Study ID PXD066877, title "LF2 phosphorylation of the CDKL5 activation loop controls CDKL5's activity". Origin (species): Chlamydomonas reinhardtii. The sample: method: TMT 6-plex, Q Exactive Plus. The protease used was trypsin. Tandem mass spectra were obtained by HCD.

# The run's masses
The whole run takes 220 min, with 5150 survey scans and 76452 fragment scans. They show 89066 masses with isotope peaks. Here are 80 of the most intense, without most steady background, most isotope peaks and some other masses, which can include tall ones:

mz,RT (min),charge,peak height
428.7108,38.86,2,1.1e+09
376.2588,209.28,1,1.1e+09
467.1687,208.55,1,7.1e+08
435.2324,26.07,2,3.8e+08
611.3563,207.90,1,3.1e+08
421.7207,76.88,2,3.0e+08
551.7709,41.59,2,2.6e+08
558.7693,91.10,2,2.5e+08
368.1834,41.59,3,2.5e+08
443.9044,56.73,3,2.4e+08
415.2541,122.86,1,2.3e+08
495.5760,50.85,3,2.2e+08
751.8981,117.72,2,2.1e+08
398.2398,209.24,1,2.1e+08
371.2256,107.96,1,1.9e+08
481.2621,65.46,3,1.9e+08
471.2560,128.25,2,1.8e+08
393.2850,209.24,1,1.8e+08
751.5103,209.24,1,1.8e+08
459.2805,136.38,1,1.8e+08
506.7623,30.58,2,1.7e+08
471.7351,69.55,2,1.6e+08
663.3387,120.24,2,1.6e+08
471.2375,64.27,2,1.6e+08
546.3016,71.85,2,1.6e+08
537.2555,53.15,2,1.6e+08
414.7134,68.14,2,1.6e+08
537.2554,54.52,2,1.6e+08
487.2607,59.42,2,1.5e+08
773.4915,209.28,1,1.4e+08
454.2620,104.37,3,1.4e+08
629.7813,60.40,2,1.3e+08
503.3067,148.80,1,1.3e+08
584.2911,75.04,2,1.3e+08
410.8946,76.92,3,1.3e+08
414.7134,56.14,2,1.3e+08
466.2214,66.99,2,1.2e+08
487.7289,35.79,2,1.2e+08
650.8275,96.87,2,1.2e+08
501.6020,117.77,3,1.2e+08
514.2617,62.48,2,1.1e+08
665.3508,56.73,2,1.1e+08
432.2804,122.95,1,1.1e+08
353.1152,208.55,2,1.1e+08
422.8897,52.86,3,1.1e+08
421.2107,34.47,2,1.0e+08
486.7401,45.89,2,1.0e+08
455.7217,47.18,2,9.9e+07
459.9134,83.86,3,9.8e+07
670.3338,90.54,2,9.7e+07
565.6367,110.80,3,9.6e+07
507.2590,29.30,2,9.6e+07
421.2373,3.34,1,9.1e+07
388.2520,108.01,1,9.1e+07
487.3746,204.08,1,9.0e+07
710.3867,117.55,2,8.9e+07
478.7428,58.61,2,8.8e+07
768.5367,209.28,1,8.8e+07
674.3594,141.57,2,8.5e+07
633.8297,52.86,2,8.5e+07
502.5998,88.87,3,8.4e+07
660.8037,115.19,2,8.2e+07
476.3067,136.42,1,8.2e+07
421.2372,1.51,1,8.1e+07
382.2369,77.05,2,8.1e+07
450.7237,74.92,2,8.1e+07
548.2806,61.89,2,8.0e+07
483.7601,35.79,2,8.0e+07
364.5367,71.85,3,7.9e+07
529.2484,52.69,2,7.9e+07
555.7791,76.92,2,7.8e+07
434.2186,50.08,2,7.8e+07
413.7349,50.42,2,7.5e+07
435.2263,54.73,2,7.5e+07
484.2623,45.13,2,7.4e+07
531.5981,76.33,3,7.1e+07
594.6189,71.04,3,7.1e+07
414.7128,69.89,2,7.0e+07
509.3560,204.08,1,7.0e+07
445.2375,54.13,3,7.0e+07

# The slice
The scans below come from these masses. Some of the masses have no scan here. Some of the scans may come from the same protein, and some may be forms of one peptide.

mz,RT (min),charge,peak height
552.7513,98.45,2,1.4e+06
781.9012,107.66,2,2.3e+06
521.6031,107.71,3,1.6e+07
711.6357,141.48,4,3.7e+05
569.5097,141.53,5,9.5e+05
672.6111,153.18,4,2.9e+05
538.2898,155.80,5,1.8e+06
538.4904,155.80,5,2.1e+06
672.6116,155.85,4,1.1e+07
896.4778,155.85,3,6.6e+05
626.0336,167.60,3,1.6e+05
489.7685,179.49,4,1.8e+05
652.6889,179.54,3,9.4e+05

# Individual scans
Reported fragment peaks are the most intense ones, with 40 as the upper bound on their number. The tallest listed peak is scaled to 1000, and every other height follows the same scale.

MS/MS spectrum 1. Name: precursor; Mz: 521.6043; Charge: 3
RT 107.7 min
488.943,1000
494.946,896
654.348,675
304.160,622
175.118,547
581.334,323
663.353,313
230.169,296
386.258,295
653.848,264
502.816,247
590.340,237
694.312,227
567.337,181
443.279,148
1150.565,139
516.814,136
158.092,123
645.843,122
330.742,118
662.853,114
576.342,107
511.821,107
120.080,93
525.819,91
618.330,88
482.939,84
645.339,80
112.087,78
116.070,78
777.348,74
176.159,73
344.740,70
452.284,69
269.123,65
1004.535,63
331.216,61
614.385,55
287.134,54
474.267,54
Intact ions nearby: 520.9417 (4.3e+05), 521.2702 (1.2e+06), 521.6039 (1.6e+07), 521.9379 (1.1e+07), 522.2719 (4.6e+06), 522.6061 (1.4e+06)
Fragment matches: 112.087 = imm. R-NH3, 120.080 = imm. F, 158.092 = y1-NH3, 175.118 = y1, 230.169 = cleaved tag, 287.134 = y2-NH3, 304.160 = y2, 331.216 = b1, 344.740 = b2 2+, 386.258 = b3-H3PO4 2+, 443.279 = b5-H3PO4 2+, 488.943 = prec-H3PO4 3+, 516.814 = b6-H3PO4 2+, 581.334 = b7-H3PO4 2+, 694.312 = y6, 777.348 = y7-H3PO4
Peptide call: (+229.16)-TK(+229.16)T(+79.97)GGFEER
Conf.: confident, 99%
Not ruled out: none found

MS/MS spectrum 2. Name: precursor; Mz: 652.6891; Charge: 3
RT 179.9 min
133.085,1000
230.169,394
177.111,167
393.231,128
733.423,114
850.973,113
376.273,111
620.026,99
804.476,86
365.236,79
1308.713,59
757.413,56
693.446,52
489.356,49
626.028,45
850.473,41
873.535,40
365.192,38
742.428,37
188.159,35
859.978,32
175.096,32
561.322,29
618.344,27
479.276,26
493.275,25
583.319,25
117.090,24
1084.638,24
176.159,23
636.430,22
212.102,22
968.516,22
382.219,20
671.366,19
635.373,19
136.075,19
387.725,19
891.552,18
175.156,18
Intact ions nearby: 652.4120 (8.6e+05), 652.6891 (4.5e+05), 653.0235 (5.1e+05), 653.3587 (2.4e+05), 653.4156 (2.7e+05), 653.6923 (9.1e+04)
Fragment matches: 136.075 = imm. Y, 230.169 = cleaved tag, 365.236 = a1, 376.273 = y1, 382.219 = int(PAGR), 387.725 = b5 2+, 393.231 = b1, 489.356 = y2, 493.275 = b7 2+, 561.322 = b3, 583.319 = b9-H3PO4 2+, 618.344 = b4, 620.026 = prec-H3PO4 3+, 636.430 = y3, 693.446 = y4, 733.423 = y12-H3PO4 2+, 757.413 = b5-NH3, 873.535 = y6-H3PO4, 968.516 = b7-NH3, 1084.638 = y8-H3PO4
Peptide call: (+229.16)-YPAGRPNPT(+79.97)GFLK(+229.16)
Conf.: confident, 99%
Not ruled out: none found

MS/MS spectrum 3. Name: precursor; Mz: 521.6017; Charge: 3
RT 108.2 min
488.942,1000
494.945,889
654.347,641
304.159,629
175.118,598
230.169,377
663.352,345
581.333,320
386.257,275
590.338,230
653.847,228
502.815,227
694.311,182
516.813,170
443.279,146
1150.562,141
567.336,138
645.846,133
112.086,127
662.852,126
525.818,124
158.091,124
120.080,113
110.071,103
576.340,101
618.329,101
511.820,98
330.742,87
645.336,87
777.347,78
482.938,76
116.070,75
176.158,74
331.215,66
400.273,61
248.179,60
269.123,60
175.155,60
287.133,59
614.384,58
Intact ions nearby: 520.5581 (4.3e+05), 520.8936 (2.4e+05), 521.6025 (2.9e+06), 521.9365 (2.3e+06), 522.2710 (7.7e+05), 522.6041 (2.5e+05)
Same precursor as scan 1. Shared peaks include that scan's b1, y1, y2 and y6.
Fragment matches: 112.086 = imm. R-NH3, 120.080 = imm. F, 158.091 = y1-NH3, 175.118 = y1, 230.169 = cleaved tag, 287.133 = y2-NH3, 304.159 = y2, 331.215 = b1, 386.257 = b3-H3PO4 2+, 443.279 = b5-H3PO4 2+, 488.942 = prec-H3PO4 3+, 516.813 = b6-H3PO4 2+, 581.333 = b7-H3PO4 2+, 645.846 = b8-H3PO4 2+, 694.311 = y6, 777.347 = y7-H3PO4
Peptide call: (+229.16)-TK(+229.16)T(+79.97)GGFEER
Conf.: probable, 90%
Not ruled out: none found

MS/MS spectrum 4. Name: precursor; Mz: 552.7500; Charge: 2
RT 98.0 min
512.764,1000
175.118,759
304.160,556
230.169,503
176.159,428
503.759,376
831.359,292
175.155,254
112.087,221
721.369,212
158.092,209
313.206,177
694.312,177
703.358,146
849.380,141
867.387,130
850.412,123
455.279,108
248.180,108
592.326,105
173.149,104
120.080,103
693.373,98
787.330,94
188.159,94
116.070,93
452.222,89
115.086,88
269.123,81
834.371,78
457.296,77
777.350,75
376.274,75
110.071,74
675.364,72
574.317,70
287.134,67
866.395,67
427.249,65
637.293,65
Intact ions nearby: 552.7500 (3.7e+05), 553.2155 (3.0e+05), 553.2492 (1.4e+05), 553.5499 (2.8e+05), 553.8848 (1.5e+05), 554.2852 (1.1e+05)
Against scan 3, this peptide measures about 458.30 Da lighter. Shared peaks include scan 3's y1, y2 and y6.
Fragment matches: 112.087 = imm. R-NH3, 120.080 = imm. F, 158.092 = y1-NH3, 175.118 = y1, 230.169 = cleaved tag, 287.134 = y2-NH3, 304.160 = y2, 427.249 = b3-H3PO4, 503.759 = prec-H3PO4 2+, 574.317 = b4-H3PO4, 637.293 = y5, 694.312 = y6, 703.358 = b5-H3PO4
Peptide call: (+229.16)-T(+79.97)GGFEER
Conf.: confident, 99%
Not ruled out: none found

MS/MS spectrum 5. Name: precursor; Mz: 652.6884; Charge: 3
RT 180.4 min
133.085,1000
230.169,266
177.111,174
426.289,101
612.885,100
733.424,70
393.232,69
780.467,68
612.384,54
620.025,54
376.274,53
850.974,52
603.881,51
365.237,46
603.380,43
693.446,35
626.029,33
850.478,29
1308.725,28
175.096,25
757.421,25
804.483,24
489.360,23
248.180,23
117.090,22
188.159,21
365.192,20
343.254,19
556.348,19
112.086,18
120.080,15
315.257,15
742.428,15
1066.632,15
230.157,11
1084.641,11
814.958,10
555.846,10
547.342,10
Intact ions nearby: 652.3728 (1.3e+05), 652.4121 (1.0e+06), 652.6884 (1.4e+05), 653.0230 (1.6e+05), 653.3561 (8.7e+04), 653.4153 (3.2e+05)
Same precursor as scan 2. The peaks in common include that scan's b1, y1, y2 and y4.
Fragment matches: 112.086 = imm. R-NH3, 120.080 = imm. F, 230.169 = cleaved tag, 365.237 = a1, 376.274 = y1, 393.232 = b1, 489.360 = y2, 620.025 = prec-H3PO4 3+, 693.446 = y4, 733.424 = y12-H3PO4 2+, 757.421 = b5-NH3, 1084.641 = y8-H3PO4
Peptide call: (+229.16)-YPAGRPNPT(+79.97)GFLK(+229.16)
Conf.: probable, 90%
Not ruled out: none found

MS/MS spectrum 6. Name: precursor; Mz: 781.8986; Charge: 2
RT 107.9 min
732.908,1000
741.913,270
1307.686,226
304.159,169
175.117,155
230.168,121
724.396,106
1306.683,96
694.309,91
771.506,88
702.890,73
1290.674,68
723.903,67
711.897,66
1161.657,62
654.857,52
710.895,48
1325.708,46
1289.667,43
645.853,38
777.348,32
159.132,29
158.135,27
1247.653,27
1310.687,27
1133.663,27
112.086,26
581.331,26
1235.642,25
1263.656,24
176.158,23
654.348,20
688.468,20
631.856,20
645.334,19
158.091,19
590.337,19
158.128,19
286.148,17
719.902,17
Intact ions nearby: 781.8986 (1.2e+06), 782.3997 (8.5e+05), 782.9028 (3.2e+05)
The same neutral mass as scan 3, in a different charge state and at about the same time. The peaks in common include scan 3's y1, y2 and y6.
Fragment matches: 112.086 = imm. R-NH3, 158.091 = y1-NH3, 175.117 = y1, 230.168 = cleaved tag, 286.148 = y2-H2O, 304.159 = y2, 581.331 = b7-H3PO4 2+, 645.853 = b8-H3PO4 2+, 688.468 = b2, 694.309 = y6, 732.908 = prec-H3PO4 2+, 771.506 = b3-H3PO4, 777.348 = y7-H3PO4, 1161.657 = b7-H3PO4
Peptide call: (+229.16)-TK(+229.16)T(+79.97)GGFEER
Conf.: probable, 90%
Not ruled out: none found

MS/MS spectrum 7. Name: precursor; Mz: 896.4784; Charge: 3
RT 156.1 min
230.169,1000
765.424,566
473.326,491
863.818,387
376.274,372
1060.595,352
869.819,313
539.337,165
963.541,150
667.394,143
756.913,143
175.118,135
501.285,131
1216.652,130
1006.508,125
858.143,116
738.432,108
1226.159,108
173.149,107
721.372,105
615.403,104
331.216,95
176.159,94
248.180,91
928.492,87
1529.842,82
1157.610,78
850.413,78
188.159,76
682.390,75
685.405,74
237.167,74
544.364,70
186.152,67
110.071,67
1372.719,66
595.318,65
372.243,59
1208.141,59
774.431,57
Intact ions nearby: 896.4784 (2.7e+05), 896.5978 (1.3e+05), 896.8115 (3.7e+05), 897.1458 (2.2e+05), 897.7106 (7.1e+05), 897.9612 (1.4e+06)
Fragment matches: 230.169 = cleaved tag, 331.216 = b1, 376.274 = y1, 539.337 = y2, 667.394 = y4, 682.390 = b8 2+, 721.372 = b5, 738.432 = y5, 765.424 = b10-H3PO4 2+, 850.413 = b6, 863.818 = prec-H3PO4 3+, 963.541 = y7, 1006.508 = b7, 1060.595 = y8, 1529.842 = b10-H3PO4
Peptide call: (+229.16)-TGGFEERK(+229.16)PS(+79.97)PPQAGAYK(+229.16)
Conf.: confident, 99%
Not ruled out: none found

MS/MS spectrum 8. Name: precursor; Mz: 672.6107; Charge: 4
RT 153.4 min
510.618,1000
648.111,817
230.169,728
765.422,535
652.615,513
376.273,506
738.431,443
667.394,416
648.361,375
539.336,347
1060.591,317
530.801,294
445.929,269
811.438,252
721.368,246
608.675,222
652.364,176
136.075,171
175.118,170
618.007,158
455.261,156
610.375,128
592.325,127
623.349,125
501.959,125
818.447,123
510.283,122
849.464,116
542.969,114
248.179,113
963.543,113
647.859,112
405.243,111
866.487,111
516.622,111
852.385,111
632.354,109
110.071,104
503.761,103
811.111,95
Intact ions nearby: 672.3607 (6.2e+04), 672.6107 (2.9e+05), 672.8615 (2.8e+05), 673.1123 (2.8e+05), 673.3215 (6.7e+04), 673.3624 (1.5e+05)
Same neutral mass as scan 7, in a different charge state, but 3 min earlier. Recurring here: that scan's b5, y1, y2, y4, y5, y7 and y8.
Fragment matches: 136.075 = imm. Y, 230.169 = cleaved tag, 376.273 = y1, 455.261 = b8 3+, 503.761 = b7 2+, 530.801 = y8 2+, 539.336 = y2, 592.325 = b4, 610.375 = y3, 648.111 = prec-H3PO4 4+, 648.361 = prec-H3PO4 4+ M+1, 667.394 = y4, 721.368 = b5, 738.431 = y5, 765.422 = b10-H3PO4 2+, 849.464 = y6-NH3, 866.487 = y6, 963.543 = y7, 1060.591 = y8
Peptide call: (+229.16)-TGGFEERK(+229.16)PS(+79.97)PPQAGAYK(+229.16)
Conf.: confident, 99%
Not ruled out: none found

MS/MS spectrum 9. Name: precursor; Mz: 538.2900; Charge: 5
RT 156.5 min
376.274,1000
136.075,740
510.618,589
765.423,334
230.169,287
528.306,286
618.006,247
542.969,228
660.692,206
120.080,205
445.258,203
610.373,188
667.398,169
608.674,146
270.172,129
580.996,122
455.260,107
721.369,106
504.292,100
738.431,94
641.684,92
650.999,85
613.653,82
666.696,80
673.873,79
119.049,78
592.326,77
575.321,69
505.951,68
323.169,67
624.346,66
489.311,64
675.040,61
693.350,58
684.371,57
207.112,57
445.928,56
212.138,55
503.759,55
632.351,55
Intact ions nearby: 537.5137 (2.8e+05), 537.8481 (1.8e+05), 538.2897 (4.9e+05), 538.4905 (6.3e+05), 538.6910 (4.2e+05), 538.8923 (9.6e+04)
The same neutral mass as scan 8, at another charge, but 3 min later. Recurring here: that scan's b4, b5, b7 2+, b8 3+, y1, y3, y4 and y5.
Fragment matches: 120.080 = imm. F, 136.075 = imm. Y, 230.169 = cleaved tag, 270.172 = y2 2+, 323.169 = int(PPQ), 376.274 = y1, 445.258 = b3, 455.260 = b8 3+, 503.759 = b7 2+, 592.326 = b4, 610.373 = y3, 667.398 = y4, 673.873 = b8-NH3 2+, 693.350 = b15 3+, 721.369 = b5, 738.431 = y5, 765.423 = b10-H3PO4 2+
Peptide call: (+229.16)-TGGFEERK(+229.16)PS(+79.97)PPQAGAYK(+229.16)
Conf.: confident, 99%
Not ruled out: none found

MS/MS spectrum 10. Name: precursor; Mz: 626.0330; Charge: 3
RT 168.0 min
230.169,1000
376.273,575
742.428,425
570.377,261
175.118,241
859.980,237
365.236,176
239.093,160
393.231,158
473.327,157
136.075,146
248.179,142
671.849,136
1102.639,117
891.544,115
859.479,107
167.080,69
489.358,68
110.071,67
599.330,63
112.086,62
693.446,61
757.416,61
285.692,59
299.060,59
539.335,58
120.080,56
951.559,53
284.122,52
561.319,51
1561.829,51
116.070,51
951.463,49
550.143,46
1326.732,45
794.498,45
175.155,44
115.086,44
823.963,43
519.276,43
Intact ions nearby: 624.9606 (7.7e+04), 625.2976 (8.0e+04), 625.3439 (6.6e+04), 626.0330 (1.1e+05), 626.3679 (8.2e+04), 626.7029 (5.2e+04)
Relative to scan 5, the neutral mass is about 79.97 Da lighter. Shared peaks include scan 5's b1, y1, y2 and y4.
Fragment matches: 112.086 = imm. R-NH3, 120.080 = imm. F, 136.075 = imm. Y, 230.169 = cleaved tag, 365.236 = a1, 376.273 = y1, 393.231 = b1, 489.358 = y2, 561.319 = b3, 693.446 = y4, 742.428 = y12 2+, 757.416 = b5-NH3, 794.498 = y5, 891.544 = y6, 1102.639 = y8
Peptide call: (+229.16)-YPAGRPNPTGFLK(+229.16)
Conf.: confident, 99%
Not ruled out: none found

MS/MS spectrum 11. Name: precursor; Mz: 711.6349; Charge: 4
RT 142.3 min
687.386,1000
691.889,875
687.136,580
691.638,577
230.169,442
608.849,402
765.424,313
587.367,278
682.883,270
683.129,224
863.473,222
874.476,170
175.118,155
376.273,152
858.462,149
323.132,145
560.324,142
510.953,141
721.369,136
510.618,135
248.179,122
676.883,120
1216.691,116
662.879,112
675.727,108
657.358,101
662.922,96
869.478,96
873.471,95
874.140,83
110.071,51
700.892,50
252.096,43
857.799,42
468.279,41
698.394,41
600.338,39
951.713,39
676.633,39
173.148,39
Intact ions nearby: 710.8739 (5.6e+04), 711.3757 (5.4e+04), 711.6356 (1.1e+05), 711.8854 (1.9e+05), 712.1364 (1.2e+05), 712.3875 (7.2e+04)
Against scan 8, the neutral mass is about 156.10 Da heavier. Shared peaks include that scan's b5. Shifted by that mass, divided by the ion's charge: scan 8's y8 to 1216.691 (y9 here), y8 2+ to 608.849 (y9 2+ here).
Fragment matches: 175.118 = y1, 230.169 = cleaved tag, 560.324 = y8 2+, 600.338 = y9-NH3 2+, 608.849 = y9 2+, 687.136 = prec-H3PO4 4+, 687.386 = prec-H3PO4 4+ M+1, 691.889 = y11-H3PO4 2+, 721.369 = b5, 765.424 = b10-H3PO4 2+, 1216.691 = y9
Peptide call: (+229.16)-TGGFEERK(+229.16)PS(+79.97)PPQAGAYK(+229.16)R
Conf.: probable, 85%
Not ruled out: none found

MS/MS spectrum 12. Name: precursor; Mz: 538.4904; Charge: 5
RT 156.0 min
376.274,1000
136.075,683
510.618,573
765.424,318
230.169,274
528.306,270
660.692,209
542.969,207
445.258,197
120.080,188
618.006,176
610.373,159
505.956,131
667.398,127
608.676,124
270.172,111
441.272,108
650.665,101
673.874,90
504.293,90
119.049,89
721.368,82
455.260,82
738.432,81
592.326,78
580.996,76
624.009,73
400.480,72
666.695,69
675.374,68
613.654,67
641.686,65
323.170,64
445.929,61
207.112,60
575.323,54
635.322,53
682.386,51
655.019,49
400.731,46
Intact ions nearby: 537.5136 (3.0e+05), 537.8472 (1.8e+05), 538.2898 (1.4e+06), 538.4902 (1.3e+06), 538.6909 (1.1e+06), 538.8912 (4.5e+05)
Fragment matches: 120.080 = imm. F, 136.075 = imm. Y, 230.169 = cleaved tag, 270.172 = y2 2+, 323.170 = int(PPQ), 376.274 = y1, 445.258 = b3, 455.260 = b8 3+, 592.326 = b4, 610.373 = y3, 650.665 = b13 3+, 667.398 = y4, 673.874 = b8-NH3 2+, 682.386 = b8 2+, 721.368 = b5, 738.432 = y5, 765.424 = b10-H3PO4 2+
Peptide call: (+229.16)-TGGFEERK(+229.16)PS(+79.97)PPQAGAYK(+229.16) with an M+1 precursor
Conf.: confident, 99%
Not ruled out: none found

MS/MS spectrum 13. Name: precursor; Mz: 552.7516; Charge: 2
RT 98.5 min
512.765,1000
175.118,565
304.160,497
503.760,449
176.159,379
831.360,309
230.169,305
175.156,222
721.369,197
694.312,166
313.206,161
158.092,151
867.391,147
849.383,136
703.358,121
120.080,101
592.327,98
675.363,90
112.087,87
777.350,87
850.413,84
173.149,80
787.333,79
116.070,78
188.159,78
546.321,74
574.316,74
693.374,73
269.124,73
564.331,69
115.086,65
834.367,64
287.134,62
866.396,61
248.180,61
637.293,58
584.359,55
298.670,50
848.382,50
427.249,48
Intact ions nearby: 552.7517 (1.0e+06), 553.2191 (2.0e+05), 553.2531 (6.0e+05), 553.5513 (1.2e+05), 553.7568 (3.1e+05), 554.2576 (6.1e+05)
Same precursor as scan 4. The peaks in common include scan 4's y1, y2, y5 and y6.
Fragment matches: 112.087 = imm. R-NH3, 120.080 = imm. F, 158.092 = y1-NH3, 175.118 = y1, 230.169 = cleaved tag, 287.134 = y2-NH3, 304.160 = y2, 427.249 = b3-H3PO4, 503.760 = prec-H3PO4 2+, 574.316 = b4-H3PO4, 637.293 = y5, 694.312 = y6, 703.358 = b5-H3PO4
Peptide call: (+229.16)-T(+79.97)GGFEER
Conf.: confident, 99%
Not ruled out: none found

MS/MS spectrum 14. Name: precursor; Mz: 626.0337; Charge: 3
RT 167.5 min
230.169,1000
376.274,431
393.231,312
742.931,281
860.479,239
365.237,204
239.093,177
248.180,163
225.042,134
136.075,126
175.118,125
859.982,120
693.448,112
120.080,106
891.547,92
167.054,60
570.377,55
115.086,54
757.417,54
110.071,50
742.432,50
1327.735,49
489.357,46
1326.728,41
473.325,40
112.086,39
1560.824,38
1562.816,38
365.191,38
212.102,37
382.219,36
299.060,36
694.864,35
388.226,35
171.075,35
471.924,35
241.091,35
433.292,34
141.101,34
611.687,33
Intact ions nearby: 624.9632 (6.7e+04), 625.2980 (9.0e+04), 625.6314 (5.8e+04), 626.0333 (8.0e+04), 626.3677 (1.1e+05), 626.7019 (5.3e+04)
Same precursor as scan 10. Shared peaks include scan 10's b1, y1, y2, y4, y6 and y12 2+.
Fragment matches: 112.086 = imm. R-NH3, 120.080 = imm. F, 136.075 = imm. Y, 230.169 = cleaved tag, 365.237 = a1, 376.274 = y1, 382.219 = int(PAGR), 393.231 = b1, 489.357 = y2, 693.448 = y4, 742.432 = y12 2+, 757.417 = b5-NH3, 891.547 = y6
Peptide call: (+229.16)-YPAGRPNPTGFLK(+229.16)
Conf.: probable, 90%
Not ruled out: none found

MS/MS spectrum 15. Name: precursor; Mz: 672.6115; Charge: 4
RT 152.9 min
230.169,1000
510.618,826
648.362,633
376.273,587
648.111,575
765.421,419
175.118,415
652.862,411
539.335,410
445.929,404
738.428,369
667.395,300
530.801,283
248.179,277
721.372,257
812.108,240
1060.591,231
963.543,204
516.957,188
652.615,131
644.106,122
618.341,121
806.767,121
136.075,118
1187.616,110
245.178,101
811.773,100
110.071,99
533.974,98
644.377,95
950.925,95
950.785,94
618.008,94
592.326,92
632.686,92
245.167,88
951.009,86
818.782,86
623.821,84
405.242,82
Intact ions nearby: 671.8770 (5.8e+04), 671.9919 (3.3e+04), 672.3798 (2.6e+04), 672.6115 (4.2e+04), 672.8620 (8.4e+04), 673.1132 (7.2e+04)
Same precursor as scan 8. The peaks in common include scan 8's b5, y1, y2, y4, y5, y7, y8 and y8 2+.
Fragment matches: 136.075 = imm. Y, 230.169 = cleaved tag, 376.273 = y1, 530.801 = y8 2+, 539.335 = y2, 592.326 = b4, 648.111 = prec-H3PO4 4+, 648.362 = prec-H3PO4 4+ M+1, 667.395 = y4, 721.372 = b5, 738.428 = y5, 765.421 = b10-H3PO4 2+, 963.543 = y7, 1060.591 = y8
Peptide call: (+229.16)-TGGFEERK(+229.16)PS(+79.97)PPQAGAYK(+229.16)
Conf.: probable, 90%
Not ruled out: none found

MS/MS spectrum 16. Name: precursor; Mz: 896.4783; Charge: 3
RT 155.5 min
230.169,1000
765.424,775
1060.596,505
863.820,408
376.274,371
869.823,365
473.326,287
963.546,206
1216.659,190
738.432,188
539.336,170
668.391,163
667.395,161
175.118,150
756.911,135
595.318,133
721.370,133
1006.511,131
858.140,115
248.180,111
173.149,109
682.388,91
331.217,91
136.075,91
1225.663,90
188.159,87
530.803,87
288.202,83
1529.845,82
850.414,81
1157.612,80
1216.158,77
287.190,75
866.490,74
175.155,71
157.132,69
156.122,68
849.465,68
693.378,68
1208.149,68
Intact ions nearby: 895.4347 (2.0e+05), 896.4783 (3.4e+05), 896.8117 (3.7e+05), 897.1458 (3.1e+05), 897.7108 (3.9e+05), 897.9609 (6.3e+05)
Same precursor as scan 7. Recurring here: scan 7's b7, b8 2+, y1, y2, y4, y5, y7 and y8.
Fragment matches: 136.075 = imm. Y, 230.169 = cleaved tag, 331.217 = b1, 376.274 = y1, 530.803 = y8 2+, 539.336 = y2, 667.395 = y4, 682.388 = b8 2+, 693.378 = a5, 721.370 = b5, 738.432 = y5, 765.424 = b10-H3PO4 2+, 849.465 = y6-NH3, 850.414 = b6, 863.820 = prec-H3PO4 3+, 866.490 = y6, 963.546 = y7, 1006.511 = b7, 1060.596 = y8, 1529.845 = b10-H3PO4
Peptide call: (+229.16)-TGGFEERK(+229.16)PS(+79.97)PPQAGAYK(+229.16)
Conf.: confident, 99%
Not ruled out: none found

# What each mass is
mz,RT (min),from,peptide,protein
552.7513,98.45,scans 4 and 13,(+229.16)-T(+79.97)GGFEER,PACRG
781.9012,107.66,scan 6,(+229.16)-TK(+229.16)T(+79.97)GGFEER,PACRG
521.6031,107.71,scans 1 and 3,(+229.16)-TK(+229.16)T(+79.97)GGFEER,PACRG
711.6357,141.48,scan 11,(+229.16)-TGGFEERK(+229.16)PS(+79.97)PPQAGAYK(+229.16)R,PACRG
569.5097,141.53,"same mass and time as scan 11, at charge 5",(+229.16)-TGGFEERK(+229.16)PS(+79.97)PPQAGAYK(+229.16)R,PACRG
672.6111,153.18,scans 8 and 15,(+229.16)-TGGFEERK(+229.16)PS(+79.97)PPQAGAYK(+229.16),PACRG
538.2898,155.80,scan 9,(+229.16)-TGGFEERK(+229.16)PS(+79.97)PPQAGAYK(+229.16),PACRG
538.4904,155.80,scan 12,(+229.16)-TGGFEERK(+229.16)PS(+79.97)PPQAGAYK(+229.16) with an M+1 precursor,PACRG
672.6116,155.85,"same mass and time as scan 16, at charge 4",(+229.16)-TGGFEERK(+229.16)PS(+79.97)PPQAGAYK(+229.16),PACRG
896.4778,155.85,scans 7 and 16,(+229.16)-TGGFEERK(+229.16)PS(+79.97)PPQAGAYK(+229.16),PACRG
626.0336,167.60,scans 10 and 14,(+229.16)-YPAGRPNPTGFLK(+229.16),PACRG
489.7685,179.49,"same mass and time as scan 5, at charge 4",(+229.16)-YPAGRPNPT(+79.97)GFLK(+229.16),PACRG
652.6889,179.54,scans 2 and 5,(+229.16)-YPAGRPNPT(+79.97)GFLK(+229.16),PACRG

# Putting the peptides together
- Scans 1, 2, 3, 4, 5, 6, 7, 8, 9, 10, 11, 12, 13, 14, 15 and 16: 5 peptides of Parkin-co-regulated gene product (PACRG, B1B601). These scans cover residues 71-83 and 92-112 of its 307 residues.